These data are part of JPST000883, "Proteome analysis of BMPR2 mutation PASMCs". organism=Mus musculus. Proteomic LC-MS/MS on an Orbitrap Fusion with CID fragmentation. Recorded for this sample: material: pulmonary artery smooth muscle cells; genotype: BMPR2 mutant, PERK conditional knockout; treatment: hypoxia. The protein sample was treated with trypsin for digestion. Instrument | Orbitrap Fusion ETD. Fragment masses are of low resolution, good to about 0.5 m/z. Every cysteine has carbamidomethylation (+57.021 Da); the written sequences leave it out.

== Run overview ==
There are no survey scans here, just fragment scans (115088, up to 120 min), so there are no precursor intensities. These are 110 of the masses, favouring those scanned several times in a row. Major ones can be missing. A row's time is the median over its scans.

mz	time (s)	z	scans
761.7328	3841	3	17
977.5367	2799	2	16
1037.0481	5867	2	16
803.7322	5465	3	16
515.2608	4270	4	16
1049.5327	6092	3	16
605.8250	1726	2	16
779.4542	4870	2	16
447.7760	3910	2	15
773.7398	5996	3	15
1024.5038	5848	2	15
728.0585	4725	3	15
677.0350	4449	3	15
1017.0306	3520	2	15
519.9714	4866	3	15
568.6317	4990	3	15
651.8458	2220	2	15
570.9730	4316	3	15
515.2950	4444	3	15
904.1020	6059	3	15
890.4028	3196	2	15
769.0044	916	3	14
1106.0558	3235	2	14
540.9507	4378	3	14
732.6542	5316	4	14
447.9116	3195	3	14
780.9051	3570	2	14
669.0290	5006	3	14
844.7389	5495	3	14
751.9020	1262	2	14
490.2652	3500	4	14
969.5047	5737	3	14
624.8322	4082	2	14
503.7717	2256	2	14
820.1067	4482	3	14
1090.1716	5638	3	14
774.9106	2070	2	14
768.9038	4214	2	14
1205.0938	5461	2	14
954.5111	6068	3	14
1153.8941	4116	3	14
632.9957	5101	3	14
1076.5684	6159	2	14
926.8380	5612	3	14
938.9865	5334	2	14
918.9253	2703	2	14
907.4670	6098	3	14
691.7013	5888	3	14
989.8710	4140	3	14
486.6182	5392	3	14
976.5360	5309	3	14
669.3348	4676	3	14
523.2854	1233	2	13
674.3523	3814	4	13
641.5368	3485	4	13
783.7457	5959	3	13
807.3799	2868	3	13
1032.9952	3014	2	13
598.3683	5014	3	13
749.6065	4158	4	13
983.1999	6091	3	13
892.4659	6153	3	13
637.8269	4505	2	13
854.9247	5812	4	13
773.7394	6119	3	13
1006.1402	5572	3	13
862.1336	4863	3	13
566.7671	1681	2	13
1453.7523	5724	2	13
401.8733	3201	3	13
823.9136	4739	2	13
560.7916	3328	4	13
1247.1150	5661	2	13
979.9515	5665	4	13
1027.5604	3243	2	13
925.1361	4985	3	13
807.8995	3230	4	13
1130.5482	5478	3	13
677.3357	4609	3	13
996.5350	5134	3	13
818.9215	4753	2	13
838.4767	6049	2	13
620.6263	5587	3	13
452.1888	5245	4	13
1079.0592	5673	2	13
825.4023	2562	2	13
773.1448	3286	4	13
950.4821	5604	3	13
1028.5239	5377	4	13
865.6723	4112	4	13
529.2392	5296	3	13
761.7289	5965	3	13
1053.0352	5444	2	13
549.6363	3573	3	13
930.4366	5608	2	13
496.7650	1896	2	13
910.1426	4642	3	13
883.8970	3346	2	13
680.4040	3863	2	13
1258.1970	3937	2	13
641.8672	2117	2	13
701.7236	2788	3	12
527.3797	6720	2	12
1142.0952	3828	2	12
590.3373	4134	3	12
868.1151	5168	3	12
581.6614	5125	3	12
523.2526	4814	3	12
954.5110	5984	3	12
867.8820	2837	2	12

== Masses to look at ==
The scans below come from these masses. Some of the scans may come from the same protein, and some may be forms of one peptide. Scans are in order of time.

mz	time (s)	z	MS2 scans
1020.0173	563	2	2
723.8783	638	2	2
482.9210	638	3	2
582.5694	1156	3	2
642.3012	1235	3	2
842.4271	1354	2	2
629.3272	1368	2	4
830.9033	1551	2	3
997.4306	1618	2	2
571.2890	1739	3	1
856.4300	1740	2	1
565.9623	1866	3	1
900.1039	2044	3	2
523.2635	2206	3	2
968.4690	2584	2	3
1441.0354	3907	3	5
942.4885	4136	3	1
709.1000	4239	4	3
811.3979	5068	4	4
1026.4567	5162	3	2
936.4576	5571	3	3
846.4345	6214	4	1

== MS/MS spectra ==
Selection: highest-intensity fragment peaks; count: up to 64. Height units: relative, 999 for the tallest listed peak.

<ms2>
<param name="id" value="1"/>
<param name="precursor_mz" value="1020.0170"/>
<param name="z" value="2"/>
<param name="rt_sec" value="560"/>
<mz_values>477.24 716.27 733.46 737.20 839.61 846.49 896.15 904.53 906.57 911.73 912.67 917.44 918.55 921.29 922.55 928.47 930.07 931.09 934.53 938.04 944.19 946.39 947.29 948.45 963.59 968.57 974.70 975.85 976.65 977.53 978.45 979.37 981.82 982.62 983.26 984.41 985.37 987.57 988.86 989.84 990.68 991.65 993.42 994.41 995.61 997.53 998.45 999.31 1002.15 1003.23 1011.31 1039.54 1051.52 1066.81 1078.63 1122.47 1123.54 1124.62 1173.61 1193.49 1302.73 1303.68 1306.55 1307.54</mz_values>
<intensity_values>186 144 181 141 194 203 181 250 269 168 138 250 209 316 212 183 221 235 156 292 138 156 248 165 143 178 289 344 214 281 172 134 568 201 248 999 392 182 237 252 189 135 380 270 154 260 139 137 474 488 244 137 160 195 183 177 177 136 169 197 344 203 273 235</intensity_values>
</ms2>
Candidates, best first: {"SKQQHQEQQALQQSATAK": "99%"}
From: Early endosome antigen 1 (Eea1, Q8BL66)
Fragment ions:
  477.24 y5
  716.27 y7-NH3 or y13^2
  733.46 y7
  737.20 b6
  846.49 y8
  917.44 y9
  977.53 b8-NH3
  978.45 b8-NH3 iso1
  1122.47 b9
  1173.61 y11
  1193.49 b10
  1302.73 y12
  1303.68 y12 iso1
  1306.55 b11
  1307.54 b11 iso1

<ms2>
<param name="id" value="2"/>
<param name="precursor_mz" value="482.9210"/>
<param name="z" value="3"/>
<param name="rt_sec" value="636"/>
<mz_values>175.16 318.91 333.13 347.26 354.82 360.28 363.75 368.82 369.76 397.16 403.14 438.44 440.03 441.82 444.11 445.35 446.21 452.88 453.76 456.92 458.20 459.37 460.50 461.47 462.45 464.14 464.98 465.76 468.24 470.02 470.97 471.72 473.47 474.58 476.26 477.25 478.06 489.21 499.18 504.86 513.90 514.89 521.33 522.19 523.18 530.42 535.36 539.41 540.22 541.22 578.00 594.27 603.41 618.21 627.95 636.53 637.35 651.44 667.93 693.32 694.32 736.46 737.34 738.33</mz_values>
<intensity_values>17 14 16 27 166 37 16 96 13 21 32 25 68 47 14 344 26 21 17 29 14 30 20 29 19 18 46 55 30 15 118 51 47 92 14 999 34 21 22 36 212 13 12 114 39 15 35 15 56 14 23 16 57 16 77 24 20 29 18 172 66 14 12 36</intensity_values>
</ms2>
Candidates, best first: {"EYKHPVGFEGKR": "99%"}
From: Dimethylaniline monooxygenase [N-oxide-forming] 2 (Fmo2, Q8K2I3)
Fragment ions:
  347.26 y6^2
  360.28 y3
  368.82 b6-H2O^2
  445.35 y8^2
  470.97 b8-H2O^2
  477.25 prec-H2O^3
  489.21 y4
  513.90 y9^2
  540.22 b4-H2O
  541.22 b4-H2O iso1
  578.00 y10^2
  693.32 y6
  694.32 y6 iso1

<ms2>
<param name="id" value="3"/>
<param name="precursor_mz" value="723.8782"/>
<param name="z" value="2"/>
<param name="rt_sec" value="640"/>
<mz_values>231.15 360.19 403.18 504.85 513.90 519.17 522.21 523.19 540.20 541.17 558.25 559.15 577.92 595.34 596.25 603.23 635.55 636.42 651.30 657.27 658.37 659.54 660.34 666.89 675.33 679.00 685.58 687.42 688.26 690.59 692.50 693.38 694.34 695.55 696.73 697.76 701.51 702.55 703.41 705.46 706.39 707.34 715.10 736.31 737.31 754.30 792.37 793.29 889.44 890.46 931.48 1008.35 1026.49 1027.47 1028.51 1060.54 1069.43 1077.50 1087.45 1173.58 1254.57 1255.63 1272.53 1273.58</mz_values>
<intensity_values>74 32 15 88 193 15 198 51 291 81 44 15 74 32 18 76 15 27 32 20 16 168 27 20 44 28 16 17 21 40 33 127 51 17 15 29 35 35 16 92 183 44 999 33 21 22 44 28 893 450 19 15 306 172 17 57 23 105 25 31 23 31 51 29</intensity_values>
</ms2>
Same neutral mass as scan 2, at another charge and at about the same time. Shared peaks include scan 2's y3, y6, y9^2 and y10^2.
Candidates, best first: {"EYKHPVGFEGKR": "99%"}
From: Dimethylaniline monooxygenase [N-oxide-forming] 2 (Fmo2, Q8K2I3)
Fragment ions:
  360.19 y3
  403.18 b3-H2O
  504.85 y9-H2O^2
  513.90 y9^2
  540.20 b4-H2O
  558.25 b4
  559.15 b4 iso1
  577.92 y10^2
  636.42 y5
  659.54 y11^2
  675.33 y6-H2O
  693.38 y6
  694.34 y6 iso1
  715.10 prec-H2O^2
  736.31 b6-H2O
  754.30 b6
  792.37 y7
  889.44 y8
  890.46 y8 iso1
  1026.49 y9
  1027.47 y9 iso1
  1069.43 b9-H2O
  1087.45 b9
  1254.57 b11-H2O
  1255.63 b11-NH3
  1272.53 b11
  1273.58 b11 iso1

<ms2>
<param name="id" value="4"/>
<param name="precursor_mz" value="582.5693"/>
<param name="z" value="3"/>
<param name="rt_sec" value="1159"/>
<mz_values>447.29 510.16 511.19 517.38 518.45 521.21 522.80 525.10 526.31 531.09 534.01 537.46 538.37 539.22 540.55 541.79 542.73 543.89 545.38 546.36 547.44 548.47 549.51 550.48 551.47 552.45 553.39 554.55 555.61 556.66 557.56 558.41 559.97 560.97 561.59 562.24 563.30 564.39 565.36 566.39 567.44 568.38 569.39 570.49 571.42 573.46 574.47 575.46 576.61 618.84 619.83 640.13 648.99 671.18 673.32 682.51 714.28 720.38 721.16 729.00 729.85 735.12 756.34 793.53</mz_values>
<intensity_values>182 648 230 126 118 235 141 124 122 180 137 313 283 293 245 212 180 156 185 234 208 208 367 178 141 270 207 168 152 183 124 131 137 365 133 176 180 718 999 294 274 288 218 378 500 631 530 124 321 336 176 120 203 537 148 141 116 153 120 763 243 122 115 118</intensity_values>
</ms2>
Candidates, best first: {"CECQAGFHMDPHTR": "99%"}
From: Low-density lipoprotein receptor (Ldlr, P35951)
Fragment ions:
  447.29 y7^2
  510.16 y4
  511.19 y4 iso1
  549.51 y9^2
  576.61 prec-H2O^3
  618.84 b10^2
  729.00 y12^2
  756.34 y6
  793.53 y13^2

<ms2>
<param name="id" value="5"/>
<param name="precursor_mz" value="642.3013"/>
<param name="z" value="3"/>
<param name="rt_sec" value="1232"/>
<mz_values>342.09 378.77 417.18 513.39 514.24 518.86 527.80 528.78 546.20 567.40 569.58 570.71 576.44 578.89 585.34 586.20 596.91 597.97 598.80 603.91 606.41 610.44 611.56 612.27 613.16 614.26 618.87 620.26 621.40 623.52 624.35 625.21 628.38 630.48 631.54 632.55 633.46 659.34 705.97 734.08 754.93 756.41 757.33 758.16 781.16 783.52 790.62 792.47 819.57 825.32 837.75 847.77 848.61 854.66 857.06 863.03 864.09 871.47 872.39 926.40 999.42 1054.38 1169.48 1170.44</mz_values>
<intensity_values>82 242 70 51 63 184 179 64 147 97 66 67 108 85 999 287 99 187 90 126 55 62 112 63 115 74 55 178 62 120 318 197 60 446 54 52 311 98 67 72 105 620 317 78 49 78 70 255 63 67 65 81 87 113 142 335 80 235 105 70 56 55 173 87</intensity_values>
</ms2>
Candidates, best first: {"DPEATSHSTQDPLEAQAK": "99%"}
From: Plasma protease C1 inhibitor (Serping1, P97290)
Fragment ions:
  342.09 b3
  378.77 y7^2
  417.18 y4
  514.24 b5
  518.86 b10-H2O^2
  527.80 b10^2
  546.20 y5
  576.44 b11-H2O^2
  585.34 b11^2
  633.46 b12^2
  659.34 y6
  754.93 b14^2
  756.41 y7
  757.33 y7 iso1
  790.62 b15^2
  792.47 y15^2
  825.32 b8
  854.66 b16^2
  857.06 y16^2
  871.47 y8
  872.39 y8 iso1
  926.40 b9
  999.42 y9
  1054.38 b10
  1169.48 b11
  1170.44 b11 iso1

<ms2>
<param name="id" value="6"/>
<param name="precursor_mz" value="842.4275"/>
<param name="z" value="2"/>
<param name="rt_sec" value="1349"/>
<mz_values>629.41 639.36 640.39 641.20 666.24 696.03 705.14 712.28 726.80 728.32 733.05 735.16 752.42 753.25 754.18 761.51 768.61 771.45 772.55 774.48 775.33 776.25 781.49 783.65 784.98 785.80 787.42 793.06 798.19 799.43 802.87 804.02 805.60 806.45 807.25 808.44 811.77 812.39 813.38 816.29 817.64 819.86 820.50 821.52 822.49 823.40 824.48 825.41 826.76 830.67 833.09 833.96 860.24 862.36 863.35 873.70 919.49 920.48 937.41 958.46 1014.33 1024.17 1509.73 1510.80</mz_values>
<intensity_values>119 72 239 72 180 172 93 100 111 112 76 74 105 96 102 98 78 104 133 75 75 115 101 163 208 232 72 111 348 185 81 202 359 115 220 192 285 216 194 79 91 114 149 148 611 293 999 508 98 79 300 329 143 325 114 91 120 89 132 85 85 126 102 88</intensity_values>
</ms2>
Candidates, best first: {"FKENVEDGRASIYR": "99%"}
From: Dimethylaniline monooxygenase [N-oxide-forming] 2 (Fmo2, Q8K2I3)
Fragment ions:
  640.39 y11^2
  705.14 y12^2
  822.49 y7
  823.40 y7 iso1
  833.09 prec-H2O^2
  862.36 b7
  863.35 b7 iso1
  919.49 b8
  920.48 b8 iso1
  937.41 y8
  1509.73 b13
  1510.80 b13 iso1

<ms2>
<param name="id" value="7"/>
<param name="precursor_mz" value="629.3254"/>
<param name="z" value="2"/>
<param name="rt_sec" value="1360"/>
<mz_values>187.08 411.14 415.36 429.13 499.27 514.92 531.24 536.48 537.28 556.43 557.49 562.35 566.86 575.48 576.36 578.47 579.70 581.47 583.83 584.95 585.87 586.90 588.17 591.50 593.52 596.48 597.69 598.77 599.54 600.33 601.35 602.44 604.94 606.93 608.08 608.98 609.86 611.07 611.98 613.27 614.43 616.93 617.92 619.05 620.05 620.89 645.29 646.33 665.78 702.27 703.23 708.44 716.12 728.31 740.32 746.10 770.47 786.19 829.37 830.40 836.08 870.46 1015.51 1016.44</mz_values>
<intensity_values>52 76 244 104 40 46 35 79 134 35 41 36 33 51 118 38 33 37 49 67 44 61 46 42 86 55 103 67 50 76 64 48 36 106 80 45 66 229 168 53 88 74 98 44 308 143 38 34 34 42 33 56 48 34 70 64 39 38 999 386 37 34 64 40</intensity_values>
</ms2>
Candidates, best first: {"ELGEPSNSAVVR": "35%"}
From: Interferon-induced transmembrane protein 2 (Ifitm2, Q99J93), if the peptide is right
Fragment ions:
  411.14 b4-H2O
  415.36 y8^2
  429.13 b4
  531.24 y5
  613.27 b6
  620.05 prec-H2O^2
  645.29 y6
  829.37 y8
  830.40 y8 iso1
  1015.51 y10
  1016.44 y10 iso1

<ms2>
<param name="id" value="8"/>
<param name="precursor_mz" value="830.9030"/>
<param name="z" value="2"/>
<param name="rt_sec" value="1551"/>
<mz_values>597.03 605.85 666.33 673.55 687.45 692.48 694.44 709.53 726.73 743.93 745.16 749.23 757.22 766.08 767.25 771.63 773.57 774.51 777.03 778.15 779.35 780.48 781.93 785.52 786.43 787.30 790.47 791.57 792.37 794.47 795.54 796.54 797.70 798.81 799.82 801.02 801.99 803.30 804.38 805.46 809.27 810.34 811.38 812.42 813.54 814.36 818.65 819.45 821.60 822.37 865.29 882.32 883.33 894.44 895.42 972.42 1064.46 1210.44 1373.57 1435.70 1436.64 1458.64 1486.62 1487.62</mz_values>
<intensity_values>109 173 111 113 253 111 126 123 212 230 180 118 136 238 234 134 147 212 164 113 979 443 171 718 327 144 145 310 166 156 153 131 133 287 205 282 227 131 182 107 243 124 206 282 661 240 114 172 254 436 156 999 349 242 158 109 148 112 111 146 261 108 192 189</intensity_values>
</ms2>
Candidates, best first: {"AHCQNRDLSQYIR": "99%"}
From: Lysozyme C-2 (Lyz2, P08905)
Fragment ions:
  666.33 y5
  749.23 b6-H2O
  779.35 y6
  780.48 y6 iso1
  865.29 b7-NH3
  882.32 b7
  883.33 b7 iso1
  894.44 y7
  895.42 y7 iso1
  1064.46 b9-H2O
  1210.44 b10
  1373.57 b11
  1486.62 b12
  1487.62 b12 iso1

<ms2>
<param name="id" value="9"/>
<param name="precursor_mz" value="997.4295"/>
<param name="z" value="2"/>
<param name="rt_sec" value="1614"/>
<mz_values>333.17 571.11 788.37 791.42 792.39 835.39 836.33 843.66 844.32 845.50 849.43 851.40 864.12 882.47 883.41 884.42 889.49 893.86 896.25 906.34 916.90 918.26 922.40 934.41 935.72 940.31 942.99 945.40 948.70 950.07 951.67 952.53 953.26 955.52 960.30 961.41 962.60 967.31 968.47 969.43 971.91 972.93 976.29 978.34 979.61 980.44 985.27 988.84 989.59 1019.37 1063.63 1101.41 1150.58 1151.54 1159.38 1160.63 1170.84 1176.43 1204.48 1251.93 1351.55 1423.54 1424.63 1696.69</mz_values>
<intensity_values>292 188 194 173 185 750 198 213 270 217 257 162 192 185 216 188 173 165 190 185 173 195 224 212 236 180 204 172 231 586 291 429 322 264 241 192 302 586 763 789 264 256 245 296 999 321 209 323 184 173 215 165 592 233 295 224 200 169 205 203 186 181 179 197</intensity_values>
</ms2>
Candidates, best first: {"CHSGECISLDKVCDSAR": "90%"}
From: Low-density lipoprotein receptor (Ldlr, P35951)
Fragment ions:
  333.17 y3
  571.11 b5
  835.39 y7
  836.33 y7 iso1
  844.32 b7
  988.84 prec-H2O^2
  1063.63 y9
  1150.58 y10
  1151.54 y10 iso1
  1159.38 b10
  1423.54 y12
  1424.63 y12 iso1
  1696.69 y15

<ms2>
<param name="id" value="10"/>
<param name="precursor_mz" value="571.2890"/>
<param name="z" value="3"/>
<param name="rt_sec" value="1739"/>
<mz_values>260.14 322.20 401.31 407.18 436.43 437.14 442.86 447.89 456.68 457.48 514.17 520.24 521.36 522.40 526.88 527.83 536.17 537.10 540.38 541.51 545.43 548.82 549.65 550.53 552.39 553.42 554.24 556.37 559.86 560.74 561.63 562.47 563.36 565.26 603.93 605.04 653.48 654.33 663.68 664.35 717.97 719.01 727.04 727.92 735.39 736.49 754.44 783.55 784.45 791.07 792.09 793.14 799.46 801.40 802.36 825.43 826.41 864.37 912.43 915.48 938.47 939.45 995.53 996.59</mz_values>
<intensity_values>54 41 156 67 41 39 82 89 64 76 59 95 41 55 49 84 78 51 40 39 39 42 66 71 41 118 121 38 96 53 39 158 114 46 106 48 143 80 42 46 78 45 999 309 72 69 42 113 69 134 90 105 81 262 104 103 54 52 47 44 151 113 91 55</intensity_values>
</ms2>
Candidates, best first: {"MKFVYKEEHPFEK": "99%"}
From: Gamma-aminobutyric acid receptor-associated protein (Gabarap, Q9DCD6)
Fragment ions:
  260.14 b2
  407.18 b3
  520.24 y4
  521.36 y4 iso1
  522.40 y8^2
  527.83 y12^3
  603.93 y9^2
  653.48 y10^2
  727.04 y11^2
  783.55 b12^2
  791.07 y12^2
  915.48 y7

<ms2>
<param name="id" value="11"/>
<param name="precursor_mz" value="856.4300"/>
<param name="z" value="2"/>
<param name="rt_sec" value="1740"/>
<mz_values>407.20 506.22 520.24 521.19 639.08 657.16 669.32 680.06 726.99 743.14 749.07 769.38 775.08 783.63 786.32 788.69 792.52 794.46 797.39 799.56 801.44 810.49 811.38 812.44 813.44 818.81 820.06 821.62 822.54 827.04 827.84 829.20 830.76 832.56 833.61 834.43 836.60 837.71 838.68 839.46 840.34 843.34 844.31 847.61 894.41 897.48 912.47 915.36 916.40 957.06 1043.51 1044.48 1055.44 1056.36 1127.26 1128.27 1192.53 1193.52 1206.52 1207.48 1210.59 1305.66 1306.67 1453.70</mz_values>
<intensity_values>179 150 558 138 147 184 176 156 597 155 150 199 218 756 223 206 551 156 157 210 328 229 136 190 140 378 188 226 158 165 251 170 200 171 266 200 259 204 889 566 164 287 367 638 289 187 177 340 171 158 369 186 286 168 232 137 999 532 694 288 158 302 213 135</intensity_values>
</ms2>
Same neutral mass as scan 10, in a different charge state and at about the same time. The peaks in common include that scan's b3, b12^2, y4, y7 and y11^2.
Candidates, best first: {"MKFVYKEEHPFEK": "99%"}
From: Gamma-aminobutyric acid receptor-associated protein (Gabarap, Q9DCD6)
Fragment ions:
  407.20 b3
  506.22 b4
  520.24 y4
  521.19 y4 iso1
  657.16 y5
  669.32 b5
  726.99 y11^2
  769.38 a6 or y6-NH3
  783.63 b12^2
  786.32 y6
  797.39 b6
  847.61 prec-H2O^2
  915.36 y7
  916.40 y7 iso1
  1043.51 y8
  1044.48 y8 iso1
  1055.44 b8
  1056.36 b8 iso1
  1192.53 b9
  1193.52 b9 iso1
  1206.52 y9
  1207.48 y9 iso1
  1305.66 y10
  1306.67 y10 iso1

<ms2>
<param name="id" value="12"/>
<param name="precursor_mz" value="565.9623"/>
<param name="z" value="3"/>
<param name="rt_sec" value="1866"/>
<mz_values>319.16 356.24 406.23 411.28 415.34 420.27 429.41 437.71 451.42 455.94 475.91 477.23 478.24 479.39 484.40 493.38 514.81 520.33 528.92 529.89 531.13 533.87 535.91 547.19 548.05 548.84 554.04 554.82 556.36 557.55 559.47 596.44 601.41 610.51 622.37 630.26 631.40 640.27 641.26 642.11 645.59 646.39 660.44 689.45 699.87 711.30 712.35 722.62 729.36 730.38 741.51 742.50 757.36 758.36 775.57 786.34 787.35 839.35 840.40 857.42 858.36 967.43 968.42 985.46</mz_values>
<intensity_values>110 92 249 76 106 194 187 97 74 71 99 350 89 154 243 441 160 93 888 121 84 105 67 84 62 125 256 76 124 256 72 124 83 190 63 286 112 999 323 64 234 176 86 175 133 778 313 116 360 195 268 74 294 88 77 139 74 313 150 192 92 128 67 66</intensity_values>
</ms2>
Candidates, best first: {"KMVGDVVGAQAYASTAK": "99%"}
From: Interferon-induced transmembrane protein 2 (Ifitm2, Q99J93)
Fragment ions:
  319.16 y3
  406.23 y4
  411.28 y8-H2O^2
  420.27 y8^2 or b9-H2O^2
  429.41 b9^2
  455.94 y9^2
  477.23 y5
  478.24 y5 iso1
  484.40 y10^2 or b10-H2O^2
  493.38 b10^2
  528.92 b11^2
  533.87 y11^2
  601.41 b12-H2O^2
  610.51 b12^2
  622.37 y6-H2O
  630.26 b6
  631.40 b6 iso1
  640.27 y6
  641.26 y6 iso1
  689.45 b14^2
  711.30 y7
  712.35 y7 iso1
  729.36 b7
  730.38 b7 iso1
  786.34 b8
  787.35 b8 iso1
  839.35 y8
  840.40 y8 iso1
  857.42 b9
  858.36 b9 iso1
  967.43 y10
  985.46 b10

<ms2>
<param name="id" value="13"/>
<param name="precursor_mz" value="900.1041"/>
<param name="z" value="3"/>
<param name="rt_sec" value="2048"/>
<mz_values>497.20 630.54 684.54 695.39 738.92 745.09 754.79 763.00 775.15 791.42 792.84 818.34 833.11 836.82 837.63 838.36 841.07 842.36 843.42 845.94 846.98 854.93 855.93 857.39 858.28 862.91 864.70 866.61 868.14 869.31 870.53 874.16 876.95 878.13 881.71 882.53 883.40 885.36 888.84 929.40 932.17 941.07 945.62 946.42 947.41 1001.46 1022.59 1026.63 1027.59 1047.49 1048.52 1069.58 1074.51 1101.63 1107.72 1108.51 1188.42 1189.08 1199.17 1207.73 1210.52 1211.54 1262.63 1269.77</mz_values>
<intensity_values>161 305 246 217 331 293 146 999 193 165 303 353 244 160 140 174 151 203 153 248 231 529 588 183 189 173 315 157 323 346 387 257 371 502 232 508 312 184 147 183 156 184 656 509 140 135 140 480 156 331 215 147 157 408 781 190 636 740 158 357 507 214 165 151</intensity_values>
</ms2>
Candidates, best first: {"KRPDFASSGQWEVYTQSNGKEQR": "99%"}
From: Dimethylaniline monooxygenase [N-oxide-forming] 2 (Fmo2, Q8K2I3)
Fragment ions:
  497.20 b4
  695.39 b12^2
  745.09 b13^2
  818.34 y7
  842.36 b22^3
  876.95 y14^2 or b15^2
  929.40 b9-NH3 or y8-NH3
  941.07 b16^2
  946.42 y8 or b9
  1047.49 y9
  1048.52 y9 iso1
  1074.51 b10
  1101.63 y19^2
  1207.73 y21^2
  1210.52 y10
  1211.54 y10 iso1
  1262.63 b22^2

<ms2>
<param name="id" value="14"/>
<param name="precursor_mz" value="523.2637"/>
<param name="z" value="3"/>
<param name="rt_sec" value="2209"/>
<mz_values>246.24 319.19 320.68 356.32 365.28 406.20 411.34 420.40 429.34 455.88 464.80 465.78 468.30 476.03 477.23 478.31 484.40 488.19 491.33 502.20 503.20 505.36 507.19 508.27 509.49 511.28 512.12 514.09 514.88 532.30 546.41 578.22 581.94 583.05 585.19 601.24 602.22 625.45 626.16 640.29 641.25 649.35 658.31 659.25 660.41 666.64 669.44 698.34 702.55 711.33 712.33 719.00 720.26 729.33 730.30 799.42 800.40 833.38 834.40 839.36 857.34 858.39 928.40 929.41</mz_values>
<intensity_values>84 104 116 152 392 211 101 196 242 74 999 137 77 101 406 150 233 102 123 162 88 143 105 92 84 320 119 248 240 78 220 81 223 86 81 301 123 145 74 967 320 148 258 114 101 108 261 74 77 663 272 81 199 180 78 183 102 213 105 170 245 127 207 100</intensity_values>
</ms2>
Against scan 12, this peptide measures about 128.10 Da lighter. The peaks in common include that scan's y3, y4, y5, y6, y7 and y8. Shifted by that mass, divided by the ion's charge: scan 12's b6 to 502.20 (b5 here), b7 to 601.24 (b6 here), b8 to 658.31 (b7 here), b9 to 729.33 (b8 here), b9^2 to 365.28 (b8^2 here).
Candidates, best first: {"MVGDVVGAQAYASTAK": "99%"}
From: Interferon-induced transmembrane protein 2 (Ifitm2, Q99J93)
Fragment ions:
  319.19 y3
  356.32 y7^2 or b8-H2O^2
  365.28 b8^2
  406.20 y4
  420.40 y8^2 or b9-H2O^2
  429.34 b9^2
  464.80 b10^2
  477.23 y5
  478.31 y5 iso1
  484.40 y10^2
  502.20 b5
  546.41 b11^2
  581.94 b12^2
  601.24 b6
  602.22 b6 iso1
  625.45 b13^2
  640.29 y6
  641.25 y6 iso1
  658.31 b7
  659.25 b7 iso1
  669.44 y14^2
  702.55 b15-H2O^2
  711.33 y7
  712.33 y7 iso1
  719.00 y15^2
  729.33 b8
  730.30 b8 iso1
  839.36 y8
  857.34 b9
  858.39 b9 iso1
  928.40 b10
  929.41 b10 iso1

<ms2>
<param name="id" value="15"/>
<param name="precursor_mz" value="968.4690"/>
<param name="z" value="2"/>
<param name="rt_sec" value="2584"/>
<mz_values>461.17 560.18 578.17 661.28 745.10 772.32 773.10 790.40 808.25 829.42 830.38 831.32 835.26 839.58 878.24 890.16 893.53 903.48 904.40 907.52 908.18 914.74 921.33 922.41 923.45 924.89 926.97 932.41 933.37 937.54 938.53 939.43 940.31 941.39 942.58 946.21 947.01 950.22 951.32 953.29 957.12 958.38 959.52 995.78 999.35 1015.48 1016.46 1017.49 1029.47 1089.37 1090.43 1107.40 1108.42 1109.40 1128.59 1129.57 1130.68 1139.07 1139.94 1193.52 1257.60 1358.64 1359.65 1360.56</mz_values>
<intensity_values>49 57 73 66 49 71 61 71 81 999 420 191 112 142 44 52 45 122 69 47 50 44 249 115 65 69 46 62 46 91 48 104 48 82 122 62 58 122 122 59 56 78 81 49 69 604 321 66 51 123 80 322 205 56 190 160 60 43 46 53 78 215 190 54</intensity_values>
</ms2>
Candidates, best first: {"EEYGVTELGEPSNSAVVR": "90%"}
From: Interferon-induced transmembrane protein 2 (Ifitm2, Q99J93)
Fragment ions:
  461.17 b4-H2O
  560.18 b5-H2O
  578.17 b5
  661.28 b6-H2O
  790.40 b7-H2O
  808.25 b7
  829.42 y8
  830.38 y8 iso1
  839.58 y16^2
  903.48 b8-H2O
  904.40 b8-H2O iso1
  921.33 b8
  922.41 b8 iso1
  941.39 y9-NH3
  958.38 y9
  959.52 prec-H2O^2
  1015.48 y10
  1016.46 y10 iso1
  1089.37 b10-H2O
  1090.43 b10-H2O iso1
  1107.40 b10
  1108.42 b10 iso1
  1128.59 y11
  1129.57 y11 iso1
  1257.60 y12
  1358.64 y13
  1359.65 y13 iso1

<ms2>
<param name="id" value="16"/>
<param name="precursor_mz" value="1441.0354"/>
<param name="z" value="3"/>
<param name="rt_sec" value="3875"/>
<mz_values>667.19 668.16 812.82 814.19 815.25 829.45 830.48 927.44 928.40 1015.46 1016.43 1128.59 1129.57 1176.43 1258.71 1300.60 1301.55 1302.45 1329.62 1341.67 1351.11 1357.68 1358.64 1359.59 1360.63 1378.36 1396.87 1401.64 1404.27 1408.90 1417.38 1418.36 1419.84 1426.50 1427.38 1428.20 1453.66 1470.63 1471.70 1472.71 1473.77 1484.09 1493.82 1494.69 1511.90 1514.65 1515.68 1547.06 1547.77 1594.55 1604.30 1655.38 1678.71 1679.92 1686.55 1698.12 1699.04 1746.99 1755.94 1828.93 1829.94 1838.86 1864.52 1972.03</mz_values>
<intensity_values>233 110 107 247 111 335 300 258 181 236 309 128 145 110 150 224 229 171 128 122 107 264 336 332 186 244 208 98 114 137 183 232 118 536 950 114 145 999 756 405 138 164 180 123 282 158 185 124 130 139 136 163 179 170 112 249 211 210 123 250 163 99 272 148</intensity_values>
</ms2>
Compared with scan 15, the neutral mass is about 2385.16 Da heavier. Recurring here: scan 15's y8, y10, y11 and y13.
Candidates, best first: {"[Acetyl]-SHNSQAFLSTNAGLPPSYETIKEEYGVTELGEPSNSAVVR": "90%"}
From: Interferon-induced transmembrane protein 2 (Ifitm2, Q99J93)
Fragment ions:
  667.19 b6
  668.16 b6 iso1
  814.19 b7
  815.25 b7 iso1
  829.45 y8
  927.44 b8
  928.40 b8 iso1
  1015.46 y10
  1128.59 y11
  1129.57 b21^2
  1300.60 b12
  1301.55 b12 iso1
  1329.62 a13 or y24^2
  1341.67 y13-NH3
  1357.68 b13
  1358.64 y13
  1359.59 y13 iso1
  1404.27 b25^2
  1426.50 y26^2
  1453.66 b14-NH3
  1470.63 b14
  1471.70 b14 iso1
  1514.65 y15
  1515.68 y15 iso1
  1547.06 y29^2
  1698.12 y32^2
  1746.99 b32^2
  1838.86 b34^2

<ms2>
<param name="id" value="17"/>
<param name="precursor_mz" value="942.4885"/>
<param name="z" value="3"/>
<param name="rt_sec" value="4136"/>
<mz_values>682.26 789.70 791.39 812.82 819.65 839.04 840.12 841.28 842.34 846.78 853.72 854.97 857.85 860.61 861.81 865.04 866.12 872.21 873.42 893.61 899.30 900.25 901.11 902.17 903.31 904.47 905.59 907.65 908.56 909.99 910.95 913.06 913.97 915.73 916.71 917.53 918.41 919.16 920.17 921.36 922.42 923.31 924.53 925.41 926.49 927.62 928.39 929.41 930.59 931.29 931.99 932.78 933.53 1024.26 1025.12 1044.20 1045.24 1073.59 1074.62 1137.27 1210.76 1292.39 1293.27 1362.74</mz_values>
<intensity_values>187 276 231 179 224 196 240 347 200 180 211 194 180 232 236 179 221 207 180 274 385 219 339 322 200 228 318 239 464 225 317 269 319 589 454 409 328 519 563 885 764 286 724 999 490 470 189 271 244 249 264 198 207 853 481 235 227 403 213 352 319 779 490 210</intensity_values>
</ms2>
Candidates, best first: {"IQYFGQSLSGGQDLTRDGLVDLAVGSK with an M+1 precursor": "60%"}
From: Integrin alpha-X (Itgax, Q9QXH4), if the peptide is right
Fragment ions:
  682.26 b13-H2O^2
  861.81 y25^3
  872.21 y17^2
  901.11 y18^2 or y9
  904.47 y26^3
  1024.26 b9
  1025.12 b9 iso1
  1073.59 y11
  1074.62 y11 iso1
  1137.27 y23^2
  1210.76 y24^2
  1292.39 y25^2

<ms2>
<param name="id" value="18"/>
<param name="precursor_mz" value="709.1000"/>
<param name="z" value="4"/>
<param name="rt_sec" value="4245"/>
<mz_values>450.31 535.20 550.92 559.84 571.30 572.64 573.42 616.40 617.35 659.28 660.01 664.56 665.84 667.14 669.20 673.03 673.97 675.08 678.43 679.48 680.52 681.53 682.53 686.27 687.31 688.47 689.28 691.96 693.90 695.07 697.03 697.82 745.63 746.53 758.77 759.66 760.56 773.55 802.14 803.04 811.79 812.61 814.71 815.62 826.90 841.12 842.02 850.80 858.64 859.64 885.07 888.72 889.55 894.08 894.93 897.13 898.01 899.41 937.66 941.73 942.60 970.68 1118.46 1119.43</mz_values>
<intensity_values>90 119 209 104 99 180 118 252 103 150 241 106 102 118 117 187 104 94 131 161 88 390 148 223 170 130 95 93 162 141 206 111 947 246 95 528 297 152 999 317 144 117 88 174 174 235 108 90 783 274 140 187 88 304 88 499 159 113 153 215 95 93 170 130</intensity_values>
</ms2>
Candidates, best first: {"AVNACGINCSALLQDDITAAIQCAKR": "99%"}
From: Lysozyme C-2 (Lyz2, P08905)
Fragment ions:
  681.53 y12^2
  686.27 b7
  745.63 y13^2
  802.14 y14^2
  858.64 y15^2
  894.08 y16^2
  937.66 y17^2
  1118.46 b11
  1119.43 b11 iso1

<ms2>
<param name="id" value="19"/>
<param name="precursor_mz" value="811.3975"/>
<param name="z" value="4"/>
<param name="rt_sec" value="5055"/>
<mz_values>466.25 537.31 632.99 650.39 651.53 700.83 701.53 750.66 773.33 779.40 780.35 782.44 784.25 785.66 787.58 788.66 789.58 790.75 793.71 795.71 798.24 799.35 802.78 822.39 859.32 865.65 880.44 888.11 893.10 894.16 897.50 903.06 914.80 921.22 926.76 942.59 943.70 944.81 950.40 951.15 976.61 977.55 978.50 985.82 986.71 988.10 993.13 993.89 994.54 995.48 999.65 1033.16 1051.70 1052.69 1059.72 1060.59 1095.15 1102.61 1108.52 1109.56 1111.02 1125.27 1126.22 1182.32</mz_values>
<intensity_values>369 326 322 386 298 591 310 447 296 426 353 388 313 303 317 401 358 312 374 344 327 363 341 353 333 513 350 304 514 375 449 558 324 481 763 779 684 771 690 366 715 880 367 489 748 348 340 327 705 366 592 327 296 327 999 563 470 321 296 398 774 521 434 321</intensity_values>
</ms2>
Candidates, best first: {"YSGKDGNNTQLSKTEFLSFMNTELAAFTK": "90%"}
From: Protein S100-A11 (S100a11, P50543)
Fragment ions:
  466.25 y4
  537.31 y5
  650.39 y6
  779.40 y7
  880.44 y8
  942.59 b17^2
  994.54 y9
  995.48 y9 iso1
  1033.16 y18^2
  1059.72 b19^2
  1108.52 y10-NH3
  1182.32 b21^2

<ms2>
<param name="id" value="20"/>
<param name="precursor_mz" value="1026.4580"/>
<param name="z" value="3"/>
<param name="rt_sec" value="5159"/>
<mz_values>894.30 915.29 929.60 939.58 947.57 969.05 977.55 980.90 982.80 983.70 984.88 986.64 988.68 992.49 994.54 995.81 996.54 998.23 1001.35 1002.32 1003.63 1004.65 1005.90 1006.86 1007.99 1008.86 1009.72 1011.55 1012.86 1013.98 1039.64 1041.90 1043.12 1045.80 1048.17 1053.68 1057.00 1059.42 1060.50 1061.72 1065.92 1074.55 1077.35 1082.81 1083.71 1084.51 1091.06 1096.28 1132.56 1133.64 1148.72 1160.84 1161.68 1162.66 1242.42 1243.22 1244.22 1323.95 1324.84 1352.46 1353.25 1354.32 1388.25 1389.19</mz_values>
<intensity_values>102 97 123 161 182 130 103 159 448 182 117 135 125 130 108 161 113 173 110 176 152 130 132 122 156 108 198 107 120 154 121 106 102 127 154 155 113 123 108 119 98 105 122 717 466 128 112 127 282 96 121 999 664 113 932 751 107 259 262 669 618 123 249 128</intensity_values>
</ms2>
Candidates, best first: {"NGMAGYYGVSLADWVCLAQHESN[Deamidated]YNTR": "30%", "NGMAGYYGVSLADWVCLAQHESNYN[Deamidated]TR": "25%", "NGMAGYYGVSLADWVCLAQ[Deamidated]HESNYNTR": "25%"}
Positional isomers that this scan does not fully resolve.
From: Lysozyme C-2 (Lyz2, P08905), if the peptide is right
Fragment ions under the best match:
  929.60 b17^2
  947.57 y15^2
  982.80 y16^2
  1039.64 y17^2
  1082.81 y18^2
  1132.56 y19^2 or y9-NH3
  1160.84 y20^2
  1242.42 y21^2
  1352.46 y23^2
  1388.25 y24^2

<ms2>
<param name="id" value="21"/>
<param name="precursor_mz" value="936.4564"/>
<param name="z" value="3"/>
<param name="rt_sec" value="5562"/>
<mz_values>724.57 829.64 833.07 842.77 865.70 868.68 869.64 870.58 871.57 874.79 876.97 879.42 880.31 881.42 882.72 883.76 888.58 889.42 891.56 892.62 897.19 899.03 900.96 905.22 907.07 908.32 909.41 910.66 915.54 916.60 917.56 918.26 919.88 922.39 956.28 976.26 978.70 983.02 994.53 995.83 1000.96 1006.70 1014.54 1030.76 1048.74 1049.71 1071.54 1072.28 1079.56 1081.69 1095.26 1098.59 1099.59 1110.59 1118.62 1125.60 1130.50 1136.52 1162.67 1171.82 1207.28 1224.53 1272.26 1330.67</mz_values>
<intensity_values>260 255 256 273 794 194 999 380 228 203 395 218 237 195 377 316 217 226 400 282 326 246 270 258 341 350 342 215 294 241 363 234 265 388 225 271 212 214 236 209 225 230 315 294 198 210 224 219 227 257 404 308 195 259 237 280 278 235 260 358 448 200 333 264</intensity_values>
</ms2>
Candidates, best first: {"DGNNTQLSKTEFLSFMNTELAAFTK": "99%"}
From: Protein S100-A11 (S100a11, P50543)
Fragment ions:
  880.31 y8
  994.53 y9
  1079.56 b19^2
  1125.60 y10
  1171.82 b21^2
  1207.28 b22^2

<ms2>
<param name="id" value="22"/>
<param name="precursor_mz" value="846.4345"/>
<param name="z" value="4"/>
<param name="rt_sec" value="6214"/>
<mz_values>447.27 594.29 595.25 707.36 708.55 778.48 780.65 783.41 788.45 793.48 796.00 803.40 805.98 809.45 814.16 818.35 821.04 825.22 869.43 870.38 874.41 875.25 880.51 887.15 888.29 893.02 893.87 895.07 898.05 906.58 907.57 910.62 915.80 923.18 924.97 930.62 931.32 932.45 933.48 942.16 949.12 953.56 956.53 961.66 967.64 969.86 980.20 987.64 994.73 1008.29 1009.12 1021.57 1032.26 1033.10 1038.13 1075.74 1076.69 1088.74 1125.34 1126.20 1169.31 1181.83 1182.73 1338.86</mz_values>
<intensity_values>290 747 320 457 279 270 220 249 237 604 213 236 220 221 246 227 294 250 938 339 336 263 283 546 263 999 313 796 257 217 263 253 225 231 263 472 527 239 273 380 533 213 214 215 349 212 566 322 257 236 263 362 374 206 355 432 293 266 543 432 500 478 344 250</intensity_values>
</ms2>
Candidates, best first: {"LAHPFSLAIYEDKVYWTDVINEAIFSANR": "99%"}
From: Low-density lipoprotein receptor (Ldlr, P35951)
Fragment ions:
  447.27 y4
  594.29 y5
  595.25 y5 iso1
  707.36 y6
  778.48 y7
  809.45 a8 or y14-H2O^2
  818.35 y14^2
  869.43 b22^3
  874.41 b15^2
  893.02 b23^3
  907.57 y8
  930.62 b24^3
  967.64 b16^2
  1021.57 y9
  1032.26 b27^3
  1075.74 b18^2
  1125.34 b19^2
  1181.83 b20^2
  1338.86 b23^2

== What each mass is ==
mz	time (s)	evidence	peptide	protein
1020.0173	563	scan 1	SKQQHQEQQALQQSATAK	Eea1
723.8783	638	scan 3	EYKHPVGFEGKR	Fmo2
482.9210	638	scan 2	EYKHPVGFEGKR	Fmo2
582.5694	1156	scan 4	CECQAGFHMDPHTR	Ldlr
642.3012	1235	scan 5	DPEATSHSTQDPLEAQAK	Serping1
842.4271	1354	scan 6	FKENVEDGRASIYR	Fmo2
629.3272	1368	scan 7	ELGEPSNSAVVR (only a guess)	Ifitm2, if the peptide is right
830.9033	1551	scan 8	AHCQNRDLSQYIR	Lyz2
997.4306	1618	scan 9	CHSGECISLDKVCDSAR	Ldlr
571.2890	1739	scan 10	MKFVYKEEHPFEK	Gabarap
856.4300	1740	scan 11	MKFVYKEEHPFEK	Gabarap
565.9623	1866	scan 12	KMVGDVVGAQAYASTAK	Ifitm2
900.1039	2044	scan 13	KRPDFASSGQWEVYTQSNGKEQR	Fmo2
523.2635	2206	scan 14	MVGDVVGAQAYASTAK	Ifitm2
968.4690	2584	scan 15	EEYGVTELGEPSNSAVVR	Ifitm2
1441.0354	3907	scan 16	[Acetyl]-SHNSQAFLSTNAGLPPSYETIKEEYGVTELGEPSNSAVVR	Ifitm2
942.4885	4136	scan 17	IQYFGQSLSGGQDLTRDGLVDLAVGSK with an M+1 precursor (uncertain)	Itgax, if the peptide is right
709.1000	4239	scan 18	AVNACGINCSALLQDDITAAIQCAKR	Lyz2
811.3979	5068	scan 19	YSGKDGNNTQLSKTEFLSFMNTELAAFTK	S100a11
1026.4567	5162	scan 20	NGMAGYYGVSLADWVCLAQHESN[Deamidated]YNTR (only a guess)	Lyz2, if the peptide is right
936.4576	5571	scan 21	DGNNTQLSKTEFLSFMNTELAAFTK	S100a11
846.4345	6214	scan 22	LAHPFSLAIYEDKVYWTDVINEAIFSANR	Ldlr

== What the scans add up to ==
- Scans 2, 3, 6 and 13: 3 peptides of Dimethylaniline monooxygenase [N-oxide-forming] 2 (Fmo2, Q8K2I3). These scans cover residues 43-56, 115-137 and 175-186 of its 535 residues.
- Scans 4, 9 and 22: 3 peptides of Low-density lipoprotein receptor (Ldlr, P35951). These scans cover residues 285-301, 378-391 and 605-633 of its 862 residues.
- Scans 8 and 18: 2 peptides of Lysozyme C-2 (Lyz2, P08905). These scans cover residues 91-116 and 132-144 of its 148 residues. Scan 20 may belong here too.
- Scans 12, 14, 15 and 16: 4 peptides of Interferon-induced transmembrane protein 2 (Ifitm2, Q99J93). These scans cover residues 2-41 and 87-103 of its 144 residues. Scan 7 may belong here too.
- Scans 19 and 21: 2 peptides of Protein S100-A11 (S100a11, P50543). These scans cover residues 19-47 of its 98 residues.